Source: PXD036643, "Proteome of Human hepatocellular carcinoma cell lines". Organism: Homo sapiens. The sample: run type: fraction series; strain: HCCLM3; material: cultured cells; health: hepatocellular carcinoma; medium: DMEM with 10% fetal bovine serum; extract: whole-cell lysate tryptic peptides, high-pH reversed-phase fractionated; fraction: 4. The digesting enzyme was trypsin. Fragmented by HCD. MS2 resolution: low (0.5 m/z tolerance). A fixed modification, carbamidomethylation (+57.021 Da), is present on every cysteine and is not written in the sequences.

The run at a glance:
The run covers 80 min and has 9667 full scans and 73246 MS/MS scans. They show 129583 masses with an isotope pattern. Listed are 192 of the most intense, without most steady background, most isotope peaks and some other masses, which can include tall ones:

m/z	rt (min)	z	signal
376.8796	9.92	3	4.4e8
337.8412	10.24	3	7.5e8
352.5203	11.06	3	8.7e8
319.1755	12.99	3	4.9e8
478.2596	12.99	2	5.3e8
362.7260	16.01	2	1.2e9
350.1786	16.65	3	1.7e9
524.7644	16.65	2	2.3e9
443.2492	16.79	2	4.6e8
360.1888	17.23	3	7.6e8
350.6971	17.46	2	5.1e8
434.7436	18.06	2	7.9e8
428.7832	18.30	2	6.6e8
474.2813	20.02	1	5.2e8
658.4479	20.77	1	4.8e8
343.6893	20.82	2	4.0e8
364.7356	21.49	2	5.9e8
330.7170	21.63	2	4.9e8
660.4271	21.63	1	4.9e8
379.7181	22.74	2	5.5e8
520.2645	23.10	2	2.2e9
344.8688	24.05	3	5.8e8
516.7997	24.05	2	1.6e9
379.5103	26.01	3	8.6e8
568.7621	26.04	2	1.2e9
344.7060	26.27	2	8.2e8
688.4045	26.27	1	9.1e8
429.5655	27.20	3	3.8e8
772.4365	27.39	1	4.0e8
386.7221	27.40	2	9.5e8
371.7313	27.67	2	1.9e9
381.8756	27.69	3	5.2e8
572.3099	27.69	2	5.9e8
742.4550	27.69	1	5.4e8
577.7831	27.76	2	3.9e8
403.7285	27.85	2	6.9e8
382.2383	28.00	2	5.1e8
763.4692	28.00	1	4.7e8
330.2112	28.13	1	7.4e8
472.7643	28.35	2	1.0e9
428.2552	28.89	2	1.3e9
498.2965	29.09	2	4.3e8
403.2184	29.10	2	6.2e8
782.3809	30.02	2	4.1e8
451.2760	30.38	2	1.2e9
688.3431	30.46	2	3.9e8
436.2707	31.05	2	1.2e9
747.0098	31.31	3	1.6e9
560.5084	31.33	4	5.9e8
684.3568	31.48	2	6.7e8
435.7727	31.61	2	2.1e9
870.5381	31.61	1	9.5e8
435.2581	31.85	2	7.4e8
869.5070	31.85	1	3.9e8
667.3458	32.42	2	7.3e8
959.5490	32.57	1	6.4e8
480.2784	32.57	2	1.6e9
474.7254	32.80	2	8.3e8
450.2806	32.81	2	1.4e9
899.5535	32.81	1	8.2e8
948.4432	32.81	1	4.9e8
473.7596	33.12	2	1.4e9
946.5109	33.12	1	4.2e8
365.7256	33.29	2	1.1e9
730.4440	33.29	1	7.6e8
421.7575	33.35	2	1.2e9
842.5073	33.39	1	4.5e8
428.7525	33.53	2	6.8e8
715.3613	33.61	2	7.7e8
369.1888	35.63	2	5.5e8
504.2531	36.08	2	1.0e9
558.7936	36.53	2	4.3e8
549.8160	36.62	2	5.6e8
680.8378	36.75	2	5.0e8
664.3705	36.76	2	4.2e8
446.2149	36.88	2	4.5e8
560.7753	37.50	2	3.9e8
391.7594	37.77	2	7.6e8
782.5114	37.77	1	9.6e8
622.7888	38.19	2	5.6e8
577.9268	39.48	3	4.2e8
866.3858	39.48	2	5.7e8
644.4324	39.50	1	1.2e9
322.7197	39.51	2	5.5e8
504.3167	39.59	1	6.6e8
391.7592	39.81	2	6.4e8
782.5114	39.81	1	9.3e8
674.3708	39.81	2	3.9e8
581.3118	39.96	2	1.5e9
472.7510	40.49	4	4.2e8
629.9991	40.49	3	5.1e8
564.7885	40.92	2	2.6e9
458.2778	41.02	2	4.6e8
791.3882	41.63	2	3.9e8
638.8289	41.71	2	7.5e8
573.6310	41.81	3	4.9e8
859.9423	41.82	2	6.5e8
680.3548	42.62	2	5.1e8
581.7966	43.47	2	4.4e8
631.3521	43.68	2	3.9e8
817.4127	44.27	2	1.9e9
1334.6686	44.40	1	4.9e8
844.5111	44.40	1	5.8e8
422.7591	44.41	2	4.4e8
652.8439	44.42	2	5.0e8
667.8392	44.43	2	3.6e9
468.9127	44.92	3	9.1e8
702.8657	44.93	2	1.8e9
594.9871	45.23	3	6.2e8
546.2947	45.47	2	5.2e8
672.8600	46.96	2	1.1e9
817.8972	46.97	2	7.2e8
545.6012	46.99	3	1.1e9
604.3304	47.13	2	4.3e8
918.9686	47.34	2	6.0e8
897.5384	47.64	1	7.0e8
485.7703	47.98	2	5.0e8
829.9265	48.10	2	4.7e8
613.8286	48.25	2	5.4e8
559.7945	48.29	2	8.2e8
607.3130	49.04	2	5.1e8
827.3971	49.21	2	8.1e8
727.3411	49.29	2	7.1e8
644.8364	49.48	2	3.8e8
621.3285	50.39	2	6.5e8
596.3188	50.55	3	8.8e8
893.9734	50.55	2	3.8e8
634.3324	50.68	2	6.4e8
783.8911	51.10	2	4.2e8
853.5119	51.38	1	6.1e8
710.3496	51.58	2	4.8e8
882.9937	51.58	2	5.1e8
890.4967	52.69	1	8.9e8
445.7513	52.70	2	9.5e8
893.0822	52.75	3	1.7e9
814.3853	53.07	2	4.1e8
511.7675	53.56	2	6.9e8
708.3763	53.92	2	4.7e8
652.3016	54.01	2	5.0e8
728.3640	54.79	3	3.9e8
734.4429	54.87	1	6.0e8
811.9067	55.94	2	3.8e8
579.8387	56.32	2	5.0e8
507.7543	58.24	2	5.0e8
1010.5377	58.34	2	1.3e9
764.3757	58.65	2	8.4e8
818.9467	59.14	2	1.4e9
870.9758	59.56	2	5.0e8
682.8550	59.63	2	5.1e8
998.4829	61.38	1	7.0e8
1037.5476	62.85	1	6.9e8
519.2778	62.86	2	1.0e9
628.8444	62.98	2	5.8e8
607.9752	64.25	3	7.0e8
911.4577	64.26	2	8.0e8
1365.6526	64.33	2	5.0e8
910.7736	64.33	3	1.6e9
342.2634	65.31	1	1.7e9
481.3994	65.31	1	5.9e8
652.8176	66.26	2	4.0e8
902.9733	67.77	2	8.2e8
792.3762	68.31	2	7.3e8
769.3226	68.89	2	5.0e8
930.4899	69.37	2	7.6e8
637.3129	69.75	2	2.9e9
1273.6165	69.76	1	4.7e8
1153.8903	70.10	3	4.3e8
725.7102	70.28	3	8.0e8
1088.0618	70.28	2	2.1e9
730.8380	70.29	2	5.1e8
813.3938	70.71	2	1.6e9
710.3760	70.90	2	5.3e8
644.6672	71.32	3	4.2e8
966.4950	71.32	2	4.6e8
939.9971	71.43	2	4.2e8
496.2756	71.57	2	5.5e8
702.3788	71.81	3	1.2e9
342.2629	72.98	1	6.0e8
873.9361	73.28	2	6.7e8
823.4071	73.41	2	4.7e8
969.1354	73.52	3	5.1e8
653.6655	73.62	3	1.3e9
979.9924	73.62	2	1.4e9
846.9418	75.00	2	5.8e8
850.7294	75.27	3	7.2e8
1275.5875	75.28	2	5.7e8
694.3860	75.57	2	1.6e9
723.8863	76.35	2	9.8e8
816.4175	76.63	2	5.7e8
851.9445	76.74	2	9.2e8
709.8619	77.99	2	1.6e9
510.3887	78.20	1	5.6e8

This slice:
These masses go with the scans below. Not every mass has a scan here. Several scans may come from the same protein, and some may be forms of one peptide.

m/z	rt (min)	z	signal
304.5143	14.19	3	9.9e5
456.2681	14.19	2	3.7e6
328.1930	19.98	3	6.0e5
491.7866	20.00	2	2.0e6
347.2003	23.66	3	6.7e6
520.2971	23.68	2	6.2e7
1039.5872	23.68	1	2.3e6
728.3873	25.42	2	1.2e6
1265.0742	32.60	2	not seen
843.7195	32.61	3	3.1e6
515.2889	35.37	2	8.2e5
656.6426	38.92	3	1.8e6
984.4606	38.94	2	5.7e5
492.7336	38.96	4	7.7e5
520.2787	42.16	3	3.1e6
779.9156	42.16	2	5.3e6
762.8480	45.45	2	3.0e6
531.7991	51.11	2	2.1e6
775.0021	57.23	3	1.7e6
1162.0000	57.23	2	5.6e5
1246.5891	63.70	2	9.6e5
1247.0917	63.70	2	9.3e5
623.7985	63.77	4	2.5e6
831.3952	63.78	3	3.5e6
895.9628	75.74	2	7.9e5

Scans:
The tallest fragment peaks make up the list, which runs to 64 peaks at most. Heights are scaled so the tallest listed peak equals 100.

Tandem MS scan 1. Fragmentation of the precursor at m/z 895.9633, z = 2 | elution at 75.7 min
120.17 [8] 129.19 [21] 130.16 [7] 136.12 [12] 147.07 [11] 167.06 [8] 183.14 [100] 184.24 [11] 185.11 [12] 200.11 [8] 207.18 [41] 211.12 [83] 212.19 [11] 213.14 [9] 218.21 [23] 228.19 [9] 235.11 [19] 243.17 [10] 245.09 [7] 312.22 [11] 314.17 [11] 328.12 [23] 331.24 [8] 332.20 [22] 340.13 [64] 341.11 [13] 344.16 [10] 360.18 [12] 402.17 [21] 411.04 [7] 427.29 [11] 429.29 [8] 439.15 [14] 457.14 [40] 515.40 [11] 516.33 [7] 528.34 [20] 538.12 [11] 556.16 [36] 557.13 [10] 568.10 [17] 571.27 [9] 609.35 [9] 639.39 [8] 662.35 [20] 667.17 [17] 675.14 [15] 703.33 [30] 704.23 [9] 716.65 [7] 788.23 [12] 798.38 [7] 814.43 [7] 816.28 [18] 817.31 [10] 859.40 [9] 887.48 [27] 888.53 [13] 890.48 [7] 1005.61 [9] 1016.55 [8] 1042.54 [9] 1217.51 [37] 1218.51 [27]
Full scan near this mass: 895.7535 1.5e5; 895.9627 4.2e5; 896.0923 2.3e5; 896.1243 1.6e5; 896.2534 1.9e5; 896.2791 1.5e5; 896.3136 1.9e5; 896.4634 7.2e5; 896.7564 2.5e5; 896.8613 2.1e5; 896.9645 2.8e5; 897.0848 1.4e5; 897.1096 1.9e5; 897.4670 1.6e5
Suggested sequence: SFPLEPDDEVFLAIAK
How sure: confident, 99%
Other possibilities: nothing close
Source protein: TBC1 domain family member 7 (TBC1D7, Q9P0N9)
Fragment ions:
120.17 imm(F)
129.19 y1-H2O+
147.07 y1+
200.11 y2-H2O+
207.18 a2+
218.21 y2+
235.11 b2+
314.17 b3-H2O+ or y3-NH3+
331.24 y3+
332.20 b3+
402.17 y4+
427.29 b4-H2O+
515.40 y5+
556.16 b5-H2O+
557.13 b5-H2O+ isotope
609.35 y11++
662.35 y6+
890.48 y8+
1005.61 y9+
1217.51 y11+
1218.51 y11+ isotope

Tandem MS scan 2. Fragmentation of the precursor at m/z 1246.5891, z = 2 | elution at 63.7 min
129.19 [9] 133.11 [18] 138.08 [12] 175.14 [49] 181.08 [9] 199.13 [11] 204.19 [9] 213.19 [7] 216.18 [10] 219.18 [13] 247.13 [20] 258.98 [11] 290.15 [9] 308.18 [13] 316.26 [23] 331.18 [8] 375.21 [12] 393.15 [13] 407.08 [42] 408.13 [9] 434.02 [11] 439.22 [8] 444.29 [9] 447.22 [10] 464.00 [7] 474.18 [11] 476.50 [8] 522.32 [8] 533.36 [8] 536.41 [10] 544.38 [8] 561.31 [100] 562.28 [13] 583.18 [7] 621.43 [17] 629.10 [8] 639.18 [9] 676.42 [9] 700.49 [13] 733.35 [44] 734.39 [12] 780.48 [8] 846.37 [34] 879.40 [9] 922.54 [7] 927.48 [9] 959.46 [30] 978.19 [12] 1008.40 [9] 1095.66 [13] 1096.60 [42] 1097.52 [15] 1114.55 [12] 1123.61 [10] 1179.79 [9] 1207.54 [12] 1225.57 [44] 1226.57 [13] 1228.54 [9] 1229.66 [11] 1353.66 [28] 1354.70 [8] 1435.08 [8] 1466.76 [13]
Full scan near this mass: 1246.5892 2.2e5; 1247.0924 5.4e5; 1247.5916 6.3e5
Suggested sequence: VFCMTEEELKEHLLGDSAIDR
How sure: confident, 99%
Other possibilities: nothing close
Source protein: Actin-histidine N-methyltransferase (SETD3, Q86TU7)
Fragment ions:
175.14 y1+
219.18 a2+
247.13 b2+
290.15 y2+
407.08 b3+
408.13 b3+ isotope
474.18 y4+
544.38 y5-NH3+
561.31 y5+
562.28 y5+ isotope
639.18 b5+
676.42 y6+
733.35 y7+
734.39 y7+ isotope
846.37 y8+
879.40 b7-H2O+
927.48 y16++
959.46 y9+
978.19 y17++
1008.40 b8-H2O+
1096.60 y10+
1097.52 y10+ isotope
1123.61 y19++
1207.54 y11-H2O+
1225.57 y11+
1226.57 y11+ isotope
1353.66 y12+
1354.70 y12+ isotope
1466.76 y13+

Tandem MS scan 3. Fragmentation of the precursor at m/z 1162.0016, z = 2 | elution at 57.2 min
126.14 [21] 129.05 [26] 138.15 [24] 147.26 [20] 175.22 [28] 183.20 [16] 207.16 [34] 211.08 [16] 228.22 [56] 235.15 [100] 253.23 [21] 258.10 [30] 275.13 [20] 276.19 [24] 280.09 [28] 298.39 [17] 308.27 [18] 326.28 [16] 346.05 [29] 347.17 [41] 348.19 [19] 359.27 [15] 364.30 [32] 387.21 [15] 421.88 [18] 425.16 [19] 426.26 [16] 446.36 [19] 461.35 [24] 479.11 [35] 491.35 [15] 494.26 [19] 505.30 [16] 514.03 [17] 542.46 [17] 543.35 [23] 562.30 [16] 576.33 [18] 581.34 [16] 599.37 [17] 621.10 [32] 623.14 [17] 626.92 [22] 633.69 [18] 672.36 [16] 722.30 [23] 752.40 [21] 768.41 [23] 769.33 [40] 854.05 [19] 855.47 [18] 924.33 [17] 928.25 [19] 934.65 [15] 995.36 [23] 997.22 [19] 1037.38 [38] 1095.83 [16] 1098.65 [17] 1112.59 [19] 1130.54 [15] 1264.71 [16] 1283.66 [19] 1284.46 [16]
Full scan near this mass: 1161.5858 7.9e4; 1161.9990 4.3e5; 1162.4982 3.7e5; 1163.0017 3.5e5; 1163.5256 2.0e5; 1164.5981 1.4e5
Suggested sequence: INMPHEDCITALCFCNAEK
How sure: confident, 99%
Other possibilities: nothing close
Source protein: WD repeat-containing protein 75 (WDR75, Q8IWA0)
Fragment ions:
129.05 y1-H2O+
147.26 y1+
211.08 b2-NH3+
228.22 b2+
258.10 y2-H2O+
276.19 y2+
347.17 y3+
359.27 b3+
461.35 y4+
576.33 b5-NH3+
621.10 y5+
722.30 b6+
768.41 y6+
928.25 y7+
934.65 y15++
997.22 b8+
1112.59 y9+
1264.71 b11-H2O+

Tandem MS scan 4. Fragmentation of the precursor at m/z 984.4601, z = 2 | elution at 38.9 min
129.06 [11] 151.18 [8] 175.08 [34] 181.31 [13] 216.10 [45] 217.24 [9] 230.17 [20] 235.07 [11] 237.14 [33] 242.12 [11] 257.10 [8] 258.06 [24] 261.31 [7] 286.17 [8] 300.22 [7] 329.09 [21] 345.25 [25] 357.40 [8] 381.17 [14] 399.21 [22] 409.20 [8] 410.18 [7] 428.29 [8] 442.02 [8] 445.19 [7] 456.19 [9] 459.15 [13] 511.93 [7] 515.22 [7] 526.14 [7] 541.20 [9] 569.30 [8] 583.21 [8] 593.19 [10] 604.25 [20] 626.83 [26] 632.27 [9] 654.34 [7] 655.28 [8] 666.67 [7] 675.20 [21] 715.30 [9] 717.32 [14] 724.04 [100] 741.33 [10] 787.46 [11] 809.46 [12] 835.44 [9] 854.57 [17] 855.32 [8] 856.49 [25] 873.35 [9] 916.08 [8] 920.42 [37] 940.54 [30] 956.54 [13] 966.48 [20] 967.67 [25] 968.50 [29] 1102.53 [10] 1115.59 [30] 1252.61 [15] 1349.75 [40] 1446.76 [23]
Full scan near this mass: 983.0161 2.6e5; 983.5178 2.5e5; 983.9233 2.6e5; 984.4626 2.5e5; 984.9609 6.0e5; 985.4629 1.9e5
Suggested sequence: TYPCPPHFNHLGSDVAR
How sure: confident, 99%
Other possibilities: nothing close
Source protein: DNA-directed RNA polymerase, mitochondrial (POLRMT, O00411)
Fragment ions:
175.08 y1+
237.14 a2+
345.25 y3+
604.25 y6+
717.32 y7+
724.04 y13++
835.44 b7-H2O+
854.57 y8+
968.50 y9+
1115.59 y10+
1252.61 y11+
1349.75 y12+
1446.76 y13+

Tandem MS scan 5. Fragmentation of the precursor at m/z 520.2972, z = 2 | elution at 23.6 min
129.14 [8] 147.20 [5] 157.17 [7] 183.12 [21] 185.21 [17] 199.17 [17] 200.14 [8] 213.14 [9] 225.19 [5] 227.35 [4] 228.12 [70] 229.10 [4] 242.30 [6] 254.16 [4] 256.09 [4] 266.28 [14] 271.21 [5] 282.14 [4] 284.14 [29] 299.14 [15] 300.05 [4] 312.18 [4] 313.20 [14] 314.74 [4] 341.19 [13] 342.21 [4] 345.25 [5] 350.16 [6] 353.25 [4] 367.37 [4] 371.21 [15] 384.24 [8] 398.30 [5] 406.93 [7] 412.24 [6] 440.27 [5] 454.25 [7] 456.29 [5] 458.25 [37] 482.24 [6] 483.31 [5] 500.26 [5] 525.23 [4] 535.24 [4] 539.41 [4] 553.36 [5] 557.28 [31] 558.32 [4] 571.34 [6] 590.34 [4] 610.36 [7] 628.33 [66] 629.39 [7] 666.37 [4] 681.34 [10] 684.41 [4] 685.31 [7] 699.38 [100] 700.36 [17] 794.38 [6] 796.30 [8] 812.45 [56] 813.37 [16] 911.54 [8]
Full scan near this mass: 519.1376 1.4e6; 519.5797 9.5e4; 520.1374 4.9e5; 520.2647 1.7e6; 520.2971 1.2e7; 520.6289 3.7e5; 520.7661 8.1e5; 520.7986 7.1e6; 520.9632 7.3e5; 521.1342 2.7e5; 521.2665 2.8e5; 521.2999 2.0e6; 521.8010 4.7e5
Suggested sequence: GAVLAAVSSHK
How sure: confident, 99%
Other possibilities: nothing close
Source protein: Peripheral plasma membrane protein CASK (CASK, O14936)
Fragment ions:
129.14 b2+ or y1-H2O+
147.20 y1+
228.12 b3+
284.14 y2+
313.20 a4+
341.19 b4+
350.16 y7++
353.25 y3-H2O+
371.21 y3+
384.24 a5+
412.24 b5+
440.27 y4-H2O+
456.29 y9++
458.25 y4+
557.28 y5+
558.32 y5+ isotope
610.36 y6-H2O+
628.33 y6+
629.39 y6+ isotope
681.34 y7-H2O+
699.38 y7+
700.36 y7+ isotope
794.38 y8-H2O+
812.45 y8+
813.37 y8+ isotope
911.54 y9+

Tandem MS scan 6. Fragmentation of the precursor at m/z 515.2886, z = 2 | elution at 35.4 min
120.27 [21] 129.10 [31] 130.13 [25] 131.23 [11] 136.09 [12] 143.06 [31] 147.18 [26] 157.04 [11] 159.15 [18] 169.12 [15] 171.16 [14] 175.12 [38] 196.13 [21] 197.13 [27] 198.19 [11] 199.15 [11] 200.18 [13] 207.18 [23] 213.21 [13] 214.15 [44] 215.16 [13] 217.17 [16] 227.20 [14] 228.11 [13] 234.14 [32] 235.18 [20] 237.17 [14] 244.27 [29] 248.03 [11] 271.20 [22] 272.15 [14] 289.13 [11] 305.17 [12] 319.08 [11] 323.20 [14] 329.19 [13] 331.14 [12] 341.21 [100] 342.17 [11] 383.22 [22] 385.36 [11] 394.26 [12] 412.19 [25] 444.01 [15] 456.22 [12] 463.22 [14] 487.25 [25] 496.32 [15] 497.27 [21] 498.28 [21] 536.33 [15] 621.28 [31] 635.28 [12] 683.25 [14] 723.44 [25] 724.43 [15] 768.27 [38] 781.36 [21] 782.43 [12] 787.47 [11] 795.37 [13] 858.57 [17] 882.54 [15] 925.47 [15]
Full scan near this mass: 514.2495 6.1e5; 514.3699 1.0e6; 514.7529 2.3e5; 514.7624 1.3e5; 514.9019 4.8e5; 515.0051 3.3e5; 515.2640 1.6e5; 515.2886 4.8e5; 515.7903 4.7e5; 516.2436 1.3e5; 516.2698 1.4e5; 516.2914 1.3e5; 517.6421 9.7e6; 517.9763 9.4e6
Suggested sequence: FSGNVIAPPK
How sure: confident, 99%
Other possibilities: nothing close
Source protein: Cytoplasmic polyadenylation element-binding protein 2 (CPEB2, Q7Z5Q1)
Fragment ions:
129.10 y1-H2O+
147.18 y1+
207.18 a2+
217.17 b2-H2O+
227.20 y2-NH3+
235.18 b2+
244.27 y2+
341.21 y3+
394.26 y4-H2O+
412.19 y4+
487.25 b5-H2O+
882.54 y9+

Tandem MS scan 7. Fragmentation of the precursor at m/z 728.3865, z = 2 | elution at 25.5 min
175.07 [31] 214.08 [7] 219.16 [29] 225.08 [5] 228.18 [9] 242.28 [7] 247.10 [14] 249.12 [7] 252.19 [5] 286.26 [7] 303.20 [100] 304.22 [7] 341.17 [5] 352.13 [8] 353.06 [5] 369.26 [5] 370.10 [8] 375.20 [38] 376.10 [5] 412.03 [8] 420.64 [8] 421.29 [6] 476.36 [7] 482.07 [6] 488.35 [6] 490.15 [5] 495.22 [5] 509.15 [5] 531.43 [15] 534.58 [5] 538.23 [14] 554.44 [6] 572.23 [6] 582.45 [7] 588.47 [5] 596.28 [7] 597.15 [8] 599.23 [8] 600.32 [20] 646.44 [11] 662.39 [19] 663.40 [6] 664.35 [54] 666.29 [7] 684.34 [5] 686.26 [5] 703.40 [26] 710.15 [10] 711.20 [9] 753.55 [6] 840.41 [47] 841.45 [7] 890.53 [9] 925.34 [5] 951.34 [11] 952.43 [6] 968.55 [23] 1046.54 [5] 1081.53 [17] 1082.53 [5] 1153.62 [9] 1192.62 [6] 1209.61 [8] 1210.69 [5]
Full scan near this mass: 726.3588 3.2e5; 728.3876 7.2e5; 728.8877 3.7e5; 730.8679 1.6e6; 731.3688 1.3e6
Suggested sequence: FVQLQHGDIDKR
How sure: confident, 99%
Other possibilities: nothing close
Source protein: Cytoplasmic polyadenylation element-binding protein 2 (CPEB2, Q7Z5Q1)
Fragment ions:
175.07 y1+
219.16 a2+
247.10 b2+
286.26 y2-NH3+
303.20 y2+
352.13 y6++
375.20 b3+
376.10 b3+ isotope
420.64 y7++
488.35 b4+
531.43 y4+
588.47 a5+
599.23 b5-NH3+
646.44 y5+
686.26 y6-NH3+
703.40 y6+
840.41 y7+
841.45 y7+ isotope
925.34 b8+
968.55 y8+
1081.53 y9+
1082.53 y9+ isotope
1153.62 b10+
1192.62 y10-NH3+
1209.61 y10+
1210.69 y10+ isotope

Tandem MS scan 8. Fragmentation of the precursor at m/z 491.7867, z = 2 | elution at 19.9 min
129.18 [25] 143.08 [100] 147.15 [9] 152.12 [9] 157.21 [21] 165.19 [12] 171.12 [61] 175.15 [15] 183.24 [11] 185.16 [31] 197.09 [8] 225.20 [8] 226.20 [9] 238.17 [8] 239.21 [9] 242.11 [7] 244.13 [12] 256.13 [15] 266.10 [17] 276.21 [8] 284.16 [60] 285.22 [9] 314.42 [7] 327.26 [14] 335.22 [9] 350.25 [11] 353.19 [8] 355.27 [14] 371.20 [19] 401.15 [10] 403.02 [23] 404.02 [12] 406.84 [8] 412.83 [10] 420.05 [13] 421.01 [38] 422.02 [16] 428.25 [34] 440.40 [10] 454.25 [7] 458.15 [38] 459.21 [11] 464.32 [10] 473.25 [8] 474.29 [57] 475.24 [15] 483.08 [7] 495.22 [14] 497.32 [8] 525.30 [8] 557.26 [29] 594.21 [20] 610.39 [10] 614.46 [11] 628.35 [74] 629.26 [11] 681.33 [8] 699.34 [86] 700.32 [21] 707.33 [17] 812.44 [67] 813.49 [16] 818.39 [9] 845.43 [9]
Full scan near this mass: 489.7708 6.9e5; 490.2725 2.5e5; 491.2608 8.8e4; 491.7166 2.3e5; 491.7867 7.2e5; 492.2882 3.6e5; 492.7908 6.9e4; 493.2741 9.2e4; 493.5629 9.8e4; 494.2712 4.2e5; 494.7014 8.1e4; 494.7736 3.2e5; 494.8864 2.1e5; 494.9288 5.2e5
Compared with scan 5, this peptide measures about 57.02 Da lighter. The peaks in common include that scan's y1+, y3+, y4+, y5+, y6+, y7+, y7++ and y8+. Moved by the same mass: scan 5's b3+ to 171.12 (b2+ here), b5+ to 355.27 (b4+ here).
Suggested sequence: AVLAAVSSHK
How sure: confident, 99%
Other possibilities: nothing close
Source protein: Peripheral plasma membrane protein CASK (CASK, O14936)
Fragment ions:
143.08 a2+
147.15 y1+
171.12 b2+
256.13 a3+
266.10 y2-H2O+ or b3-H2O+
284.16 y2+ or b3+
327.26 a4+
350.25 y7++
353.19 y3-H2O+
355.27 b4+
371.20 y3+
406.84 y8++
458.15 y4+
459.21 y4+ isotope
525.30 b6+
557.26 y5+
628.35 y6+
629.26 y6+ isotope
699.34 y7+
700.32 y7+ isotope
812.44 y8+
813.49 y8+ isotope
818.39 b9-H2O+

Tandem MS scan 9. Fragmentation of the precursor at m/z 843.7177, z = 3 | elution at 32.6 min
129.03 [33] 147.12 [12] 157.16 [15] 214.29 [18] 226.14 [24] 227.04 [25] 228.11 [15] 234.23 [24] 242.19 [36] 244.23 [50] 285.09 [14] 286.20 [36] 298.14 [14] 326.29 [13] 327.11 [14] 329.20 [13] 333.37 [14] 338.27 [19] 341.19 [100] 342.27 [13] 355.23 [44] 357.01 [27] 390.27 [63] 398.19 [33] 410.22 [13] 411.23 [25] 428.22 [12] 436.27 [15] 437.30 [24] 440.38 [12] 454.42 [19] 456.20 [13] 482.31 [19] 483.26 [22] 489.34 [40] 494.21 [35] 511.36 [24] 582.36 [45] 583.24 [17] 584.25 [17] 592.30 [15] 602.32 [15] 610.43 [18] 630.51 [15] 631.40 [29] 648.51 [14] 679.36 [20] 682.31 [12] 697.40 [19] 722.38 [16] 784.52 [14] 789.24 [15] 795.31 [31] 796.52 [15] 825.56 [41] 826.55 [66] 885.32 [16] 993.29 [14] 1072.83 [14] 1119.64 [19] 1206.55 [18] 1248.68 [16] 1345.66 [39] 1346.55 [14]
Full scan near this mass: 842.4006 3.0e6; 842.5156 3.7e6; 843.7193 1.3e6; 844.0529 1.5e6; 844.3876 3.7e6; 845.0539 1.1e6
Suggested sequence: unidentified

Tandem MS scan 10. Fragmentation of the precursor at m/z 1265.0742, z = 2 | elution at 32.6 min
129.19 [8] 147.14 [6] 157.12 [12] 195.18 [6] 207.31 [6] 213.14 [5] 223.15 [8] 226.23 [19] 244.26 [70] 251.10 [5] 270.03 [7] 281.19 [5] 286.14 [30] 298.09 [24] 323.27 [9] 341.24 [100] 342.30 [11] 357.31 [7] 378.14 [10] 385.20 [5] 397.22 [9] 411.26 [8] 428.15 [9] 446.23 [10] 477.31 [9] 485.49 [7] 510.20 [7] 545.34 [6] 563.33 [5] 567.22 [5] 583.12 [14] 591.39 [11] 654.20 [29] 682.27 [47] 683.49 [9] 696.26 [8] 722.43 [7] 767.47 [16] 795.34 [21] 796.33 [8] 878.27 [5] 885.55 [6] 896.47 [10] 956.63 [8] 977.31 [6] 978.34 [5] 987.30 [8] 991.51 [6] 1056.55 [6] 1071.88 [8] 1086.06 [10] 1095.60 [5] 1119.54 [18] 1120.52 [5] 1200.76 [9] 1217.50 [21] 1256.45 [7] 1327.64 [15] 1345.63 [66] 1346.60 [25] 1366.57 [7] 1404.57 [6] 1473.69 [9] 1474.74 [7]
Suggested sequence: no reliable match

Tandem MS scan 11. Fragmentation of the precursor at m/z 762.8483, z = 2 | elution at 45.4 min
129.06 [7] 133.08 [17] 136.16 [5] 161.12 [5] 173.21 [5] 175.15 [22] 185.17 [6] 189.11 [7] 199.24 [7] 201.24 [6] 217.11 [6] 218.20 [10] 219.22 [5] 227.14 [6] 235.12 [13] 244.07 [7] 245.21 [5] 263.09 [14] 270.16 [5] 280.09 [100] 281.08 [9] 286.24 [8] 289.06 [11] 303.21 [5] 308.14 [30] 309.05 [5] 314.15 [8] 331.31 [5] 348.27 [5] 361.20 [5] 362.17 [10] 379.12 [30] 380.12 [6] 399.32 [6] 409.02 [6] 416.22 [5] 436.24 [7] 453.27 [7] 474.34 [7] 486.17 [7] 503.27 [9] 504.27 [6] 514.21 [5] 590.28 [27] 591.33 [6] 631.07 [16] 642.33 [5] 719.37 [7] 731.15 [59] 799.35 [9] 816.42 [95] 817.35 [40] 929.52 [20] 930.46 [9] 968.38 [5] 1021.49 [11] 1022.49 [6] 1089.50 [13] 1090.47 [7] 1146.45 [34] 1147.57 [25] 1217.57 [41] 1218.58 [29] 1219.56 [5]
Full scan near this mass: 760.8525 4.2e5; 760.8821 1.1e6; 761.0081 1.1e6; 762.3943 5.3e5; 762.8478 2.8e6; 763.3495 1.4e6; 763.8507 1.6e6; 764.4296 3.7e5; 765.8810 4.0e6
Suggested sequence: CFAGCLPESSLQR
How sure: confident, 99%
Other possibilities: nothing close
Source protein: TBC1 domain family member 7 (TBC1D7, Q9P0N9)
Fragment ions:
133.08 a1+
175.15 y1+
280.09 a2+
303.21 y2+
308.14 b2+
361.20 b3-H2O+
379.12 b3+
380.12 b3+ isotope
399.32 y3-NH3+
416.22 y3+
436.24 b4+
486.17 y4-NH3+
503.27 y4+
590.28 y5+
591.33 y5+ isotope
719.37 y6+
799.35 y7-NH3+
816.42 y7+
817.35 y7+ isotope
929.52 y8+
930.46 y8+ isotope
1089.50 y9+
1090.47 y9+ isotope
1146.45 y10+
1147.57 y10+ isotope
1217.57 y11+
1218.58 y11+ isotope

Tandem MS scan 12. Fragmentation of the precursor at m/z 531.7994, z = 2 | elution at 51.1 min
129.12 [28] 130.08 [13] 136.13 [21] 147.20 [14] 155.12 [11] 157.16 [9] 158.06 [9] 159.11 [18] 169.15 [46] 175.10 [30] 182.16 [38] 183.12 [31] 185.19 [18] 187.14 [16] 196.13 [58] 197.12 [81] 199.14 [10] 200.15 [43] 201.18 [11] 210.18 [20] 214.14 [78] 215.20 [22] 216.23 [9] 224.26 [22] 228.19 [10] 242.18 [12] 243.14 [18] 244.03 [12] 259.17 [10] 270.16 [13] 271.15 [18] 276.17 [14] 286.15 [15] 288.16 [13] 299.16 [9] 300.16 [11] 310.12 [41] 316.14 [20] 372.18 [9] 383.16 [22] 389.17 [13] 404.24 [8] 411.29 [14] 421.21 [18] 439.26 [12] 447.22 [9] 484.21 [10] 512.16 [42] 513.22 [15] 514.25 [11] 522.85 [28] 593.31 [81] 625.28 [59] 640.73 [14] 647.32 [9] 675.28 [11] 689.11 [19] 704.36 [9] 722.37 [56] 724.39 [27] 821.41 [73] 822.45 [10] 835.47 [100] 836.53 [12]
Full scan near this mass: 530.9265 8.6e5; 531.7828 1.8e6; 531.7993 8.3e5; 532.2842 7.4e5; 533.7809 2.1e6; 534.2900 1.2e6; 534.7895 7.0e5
Suggested sequence: QVLEGFITR
How sure: confident, 99%
Other possibilities: nothing close
Source protein: DNA-directed RNA polymerase, mitochondrial (POLRMT, O00411)
Fragment ions:
157.16 y1-H2O+
158.06 y1-NH3+
175.10 y1+
200.15 a2+
210.18 b2-H2O+
228.19 b2+
259.17 y2-NH3+
276.17 y2+
372.18 y3-NH3+
389.17 y3+
522.85 parent-H2O++
593.31 y5+
722.37 y6+
835.47 y7+
836.53 y7+ isotope

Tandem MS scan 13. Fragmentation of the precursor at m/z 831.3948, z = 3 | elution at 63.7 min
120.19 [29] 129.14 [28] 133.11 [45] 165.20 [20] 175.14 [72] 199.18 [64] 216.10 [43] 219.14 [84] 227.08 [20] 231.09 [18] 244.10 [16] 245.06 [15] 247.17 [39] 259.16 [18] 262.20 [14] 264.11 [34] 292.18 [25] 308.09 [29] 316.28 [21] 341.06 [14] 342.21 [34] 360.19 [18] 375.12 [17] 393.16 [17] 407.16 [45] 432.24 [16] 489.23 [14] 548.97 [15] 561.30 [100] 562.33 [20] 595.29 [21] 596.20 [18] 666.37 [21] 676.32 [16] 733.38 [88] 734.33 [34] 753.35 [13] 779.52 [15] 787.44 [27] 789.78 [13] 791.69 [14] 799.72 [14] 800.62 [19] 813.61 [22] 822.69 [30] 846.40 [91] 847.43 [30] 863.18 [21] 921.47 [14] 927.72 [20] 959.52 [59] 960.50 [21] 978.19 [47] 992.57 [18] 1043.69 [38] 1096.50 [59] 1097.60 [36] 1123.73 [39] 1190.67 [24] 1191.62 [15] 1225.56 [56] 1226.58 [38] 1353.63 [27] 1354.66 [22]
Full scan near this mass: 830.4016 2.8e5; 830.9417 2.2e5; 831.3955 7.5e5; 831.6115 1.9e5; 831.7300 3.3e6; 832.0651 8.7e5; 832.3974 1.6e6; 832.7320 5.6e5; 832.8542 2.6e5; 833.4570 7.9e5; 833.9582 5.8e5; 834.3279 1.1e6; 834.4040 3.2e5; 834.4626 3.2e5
Same neutral mass as scan 2, in a different charge state and at about the same time. Recurring here: scan 2's y8+, y9+, y10+, y11+, y12+, y16++, y17++ and y19++.
Suggested sequence: VFCMTEEELKEHLLGDSAIDR
How sure: confident, 99%
Other possibilities: nothing close
Source protein: Actin-histidine N-methyltransferase (SETD3, Q86TU7)
Fragment ions:
120.19 imm(F)
175.14 y1+
219.14 a2+
247.17 b2+
407.16 b3+
548.97 y10++
561.30 y5+
562.33 y5+ isotope
676.32 y6+
733.38 y7+
734.33 y7+ isotope
846.40 y8+
847.43 y8+ isotope
863.18 y15++
927.72 y16++
959.52 y9+
960.50 y9+ isotope
978.19 y17++
1043.69 y18++
1096.50 y10+
1097.60 y10+ isotope
1123.73 y19++
1225.56 y11+
1226.58 y11+ isotope
1353.63 y12+
1354.66 y12+ isotope

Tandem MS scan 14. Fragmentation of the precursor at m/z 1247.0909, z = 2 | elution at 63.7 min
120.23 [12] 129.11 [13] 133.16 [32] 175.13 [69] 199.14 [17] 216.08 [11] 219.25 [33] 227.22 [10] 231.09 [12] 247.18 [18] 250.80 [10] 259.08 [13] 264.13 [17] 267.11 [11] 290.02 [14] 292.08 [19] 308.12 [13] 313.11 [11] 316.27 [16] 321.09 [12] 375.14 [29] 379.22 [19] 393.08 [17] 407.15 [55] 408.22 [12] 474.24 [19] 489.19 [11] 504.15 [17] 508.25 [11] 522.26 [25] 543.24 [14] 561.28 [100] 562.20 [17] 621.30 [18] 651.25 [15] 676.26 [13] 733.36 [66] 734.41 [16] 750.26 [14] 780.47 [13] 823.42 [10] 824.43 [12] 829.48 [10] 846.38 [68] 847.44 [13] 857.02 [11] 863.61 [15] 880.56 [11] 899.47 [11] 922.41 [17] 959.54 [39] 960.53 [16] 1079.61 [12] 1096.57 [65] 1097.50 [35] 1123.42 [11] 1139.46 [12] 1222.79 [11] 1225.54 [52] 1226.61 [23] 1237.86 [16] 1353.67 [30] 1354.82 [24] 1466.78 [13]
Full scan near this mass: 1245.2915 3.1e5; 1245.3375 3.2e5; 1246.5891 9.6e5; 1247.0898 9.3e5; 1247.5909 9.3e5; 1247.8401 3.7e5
Suggested sequence: VFCMTEEELKEHLLGDSAIDR as its M+1 isotope
How sure: confident, 99%
Other possibilities: nothing close
Source protein: Actin-histidine N-methyltransferase (SETD3, Q86TU7)
Fragment ions:
175.13 y1+
219.25 a2+
247.18 b2+
290.02 y2+
379.22 a3+
407.15 b3+
408.22 b3+ isotope
474.24 y4+
543.24 y5-H2O+
561.28 y5+
562.20 y5+ isotope
621.30 b5-H2O+
676.26 y6+
733.36 y7+
734.41 y7+ isotope
750.26 b6-H2O+
829.48 y8-NH3+
846.38 y8+
847.44 y8+ isotope
880.56 b14++
959.54 y9+
960.53 y9+ isotope
1096.57 y10+
1097.50 y10+ isotope
1123.42 y19++
1139.46 b9+
1225.54 y11+
1226.61 y11+ isotope
1237.86 parent-H2O++
1353.67 y12+
1354.82 y12+ isotope
1466.78 y13+

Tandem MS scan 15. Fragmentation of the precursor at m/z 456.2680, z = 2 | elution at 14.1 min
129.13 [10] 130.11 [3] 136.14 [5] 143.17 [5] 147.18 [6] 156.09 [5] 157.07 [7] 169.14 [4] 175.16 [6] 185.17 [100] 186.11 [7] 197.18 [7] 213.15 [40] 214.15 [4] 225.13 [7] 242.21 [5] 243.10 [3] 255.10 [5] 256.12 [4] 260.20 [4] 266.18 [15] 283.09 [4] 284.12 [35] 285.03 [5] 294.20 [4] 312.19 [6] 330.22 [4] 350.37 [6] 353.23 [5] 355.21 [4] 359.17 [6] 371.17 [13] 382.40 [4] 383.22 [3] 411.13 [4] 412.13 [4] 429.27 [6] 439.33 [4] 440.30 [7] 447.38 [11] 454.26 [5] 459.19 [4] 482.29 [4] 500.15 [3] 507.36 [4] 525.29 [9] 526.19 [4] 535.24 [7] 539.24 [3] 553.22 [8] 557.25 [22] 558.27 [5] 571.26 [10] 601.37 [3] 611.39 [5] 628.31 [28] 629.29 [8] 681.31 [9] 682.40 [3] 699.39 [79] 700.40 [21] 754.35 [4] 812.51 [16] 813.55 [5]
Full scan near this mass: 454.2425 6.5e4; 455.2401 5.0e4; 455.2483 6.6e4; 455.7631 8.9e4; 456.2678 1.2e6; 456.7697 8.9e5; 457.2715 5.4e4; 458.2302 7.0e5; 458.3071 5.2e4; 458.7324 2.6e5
Compared with scan 8, this peptide measures about 71.04 Da lighter. Recurring here: scan 8's y1+, y3+, y5+, y7+ and y8+. Shifted by that mass: that scan's b6+ to 454.26 (b5+ here).
Suggested sequence: VLAAVSSHK
How sure: confident, 99%
Other possibilities: nothing close
Source protein: Peripheral plasma membrane protein CASK (CASK, O14936)
Fragment ions:
129.13 y1-H2O+
147.18 y1+
185.17 a2+
213.15 b2+
266.18 b3-H2O+ or y2-H2O+
284.12 y2+
353.23 y3-H2O+
355.21 b4+
371.17 y3+
447.38 parent-H2O++
454.26 b5+
539.24 y5-H2O+
557.25 y5+
558.27 y5+ isotope
628.31 y6+ or b7+
681.31 y7-H2O+
699.39 y7+
700.40 y7+ isotope
812.51 y8+
813.55 y8+ isotope

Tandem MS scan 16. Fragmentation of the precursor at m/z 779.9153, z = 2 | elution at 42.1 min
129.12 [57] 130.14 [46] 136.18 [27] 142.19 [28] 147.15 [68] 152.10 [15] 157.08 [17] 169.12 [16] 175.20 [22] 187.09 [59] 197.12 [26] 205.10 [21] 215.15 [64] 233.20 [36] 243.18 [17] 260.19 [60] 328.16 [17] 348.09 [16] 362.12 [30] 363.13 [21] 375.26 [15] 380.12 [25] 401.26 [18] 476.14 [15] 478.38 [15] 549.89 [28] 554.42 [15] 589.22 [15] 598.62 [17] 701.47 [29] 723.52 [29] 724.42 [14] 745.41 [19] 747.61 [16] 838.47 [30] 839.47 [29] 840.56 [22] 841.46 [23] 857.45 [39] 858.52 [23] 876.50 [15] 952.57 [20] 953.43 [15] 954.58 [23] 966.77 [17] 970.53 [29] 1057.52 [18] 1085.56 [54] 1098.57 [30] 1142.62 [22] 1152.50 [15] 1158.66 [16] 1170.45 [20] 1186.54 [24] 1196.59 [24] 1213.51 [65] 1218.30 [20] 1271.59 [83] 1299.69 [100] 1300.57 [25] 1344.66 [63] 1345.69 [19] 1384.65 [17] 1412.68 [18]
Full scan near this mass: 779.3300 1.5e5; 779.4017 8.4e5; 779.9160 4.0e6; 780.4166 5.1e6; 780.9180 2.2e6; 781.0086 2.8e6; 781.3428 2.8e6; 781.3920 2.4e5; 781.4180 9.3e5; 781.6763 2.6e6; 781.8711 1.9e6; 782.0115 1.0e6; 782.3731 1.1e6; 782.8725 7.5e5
Suggested sequence: LTMDQIRPNTELK
How sure: confident, 99%
Other possibilities: nothing close
Source protein: Ubiquitin conjugation factor E4 A (UBE4A, Q14139)
Fragment ions:
129.12 y1-H2O+
147.15 y1+
187.09 a2+
197.12 b2-H2O+
215.15 b2+
243.18 y2-NH3+
260.19 y2+
328.16 b3-H2O+
478.38 b8++
549.89 y9++
589.22 b5+
701.47 y6+
723.52 y12++
841.46 b7-NH3+
857.45 y7+
952.57 y8-H2O+
953.43 y8-H2O+ isotope
970.53 y8+
1098.57 y9+
1142.62 a10+
1152.50 b10-H2O+
1170.45 b10+
1196.59 y10-NH3+
1213.51 y10+
1299.69 b11+
1300.57 b11+ isotope
1344.66 y11+
1345.69 y11+ isotope
1412.68 b12+

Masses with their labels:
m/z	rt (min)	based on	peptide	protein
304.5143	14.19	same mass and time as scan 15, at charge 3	VLAAVSSHK	CASK
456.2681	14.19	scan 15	VLAAVSSHK	CASK
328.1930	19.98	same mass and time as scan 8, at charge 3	AVLAAVSSHK	CASK
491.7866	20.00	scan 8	AVLAAVSSHK	CASK
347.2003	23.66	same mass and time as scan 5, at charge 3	GAVLAAVSSHK	CASK
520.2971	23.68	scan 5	GAVLAAVSSHK	CASK
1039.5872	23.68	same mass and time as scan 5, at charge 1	GAVLAAVSSHK	CASK
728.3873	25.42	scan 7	FVQLQHGDIDKR	CPEB2
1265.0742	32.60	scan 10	unlabelled	-
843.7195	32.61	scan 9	unlabelled	-
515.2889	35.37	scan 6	FSGNVIAPPK	CPEB2
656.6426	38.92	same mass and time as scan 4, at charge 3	TYPCPPHFNHLGSDVAR	POLRMT
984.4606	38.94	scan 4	TYPCPPHFNHLGSDVAR	POLRMT
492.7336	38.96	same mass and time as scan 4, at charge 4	TYPCPPHFNHLGSDVAR	POLRMT
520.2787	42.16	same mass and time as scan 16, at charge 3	LTMDQIRPNTELK	UBE4A
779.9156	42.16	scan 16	LTMDQIRPNTELK	UBE4A
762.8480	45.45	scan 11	CFAGCLPESSLQR	TBC1D7
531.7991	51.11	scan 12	QVLEGFITR	POLRMT
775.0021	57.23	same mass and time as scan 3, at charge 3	INMPHEDCITALCFCNAEK	WDR75
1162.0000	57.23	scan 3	INMPHEDCITALCFCNAEK	WDR75
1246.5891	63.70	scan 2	VFCMTEEELKEHLLGDSAIDR	SETD3
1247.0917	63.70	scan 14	VFCMTEEELKEHLLGDSAIDR as its M+1 isotope	SETD3
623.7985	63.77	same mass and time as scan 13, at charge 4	VFCMTEEELKEHLLGDSAIDR	SETD3
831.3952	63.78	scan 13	VFCMTEEELKEHLLGDSAIDR	SETD3
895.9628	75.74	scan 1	SFPLEPDDEVFLAIAK	TBC1D7

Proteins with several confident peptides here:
- Scans 1 and 11: 2 peptides of TBC1 domain family member 7 (TBC1D7, Q9P0N9). These scans cover residues 124-139 and 210-222 of its 293 residues.
- Scans 4 and 12: 2 peptides of DNA-directed RNA polymerase, mitochondrial (POLRMT, O00411). These scans cover residues 806-822 and 979-987 of its 1230 residues.
- Scans 5, 8 and 15: 3 peptides of Peripheral plasma membrane protein CASK (CASK, O14936). These scans cover residues 306-316 of its 926 residues.
- Scans 6 and 7: 2 peptides of Cytoplasmic polyadenylation element-binding protein 2 (CPEB2, Q7Z5Q1). These scans cover residues 170-179 and 503-514 of its 589 residues.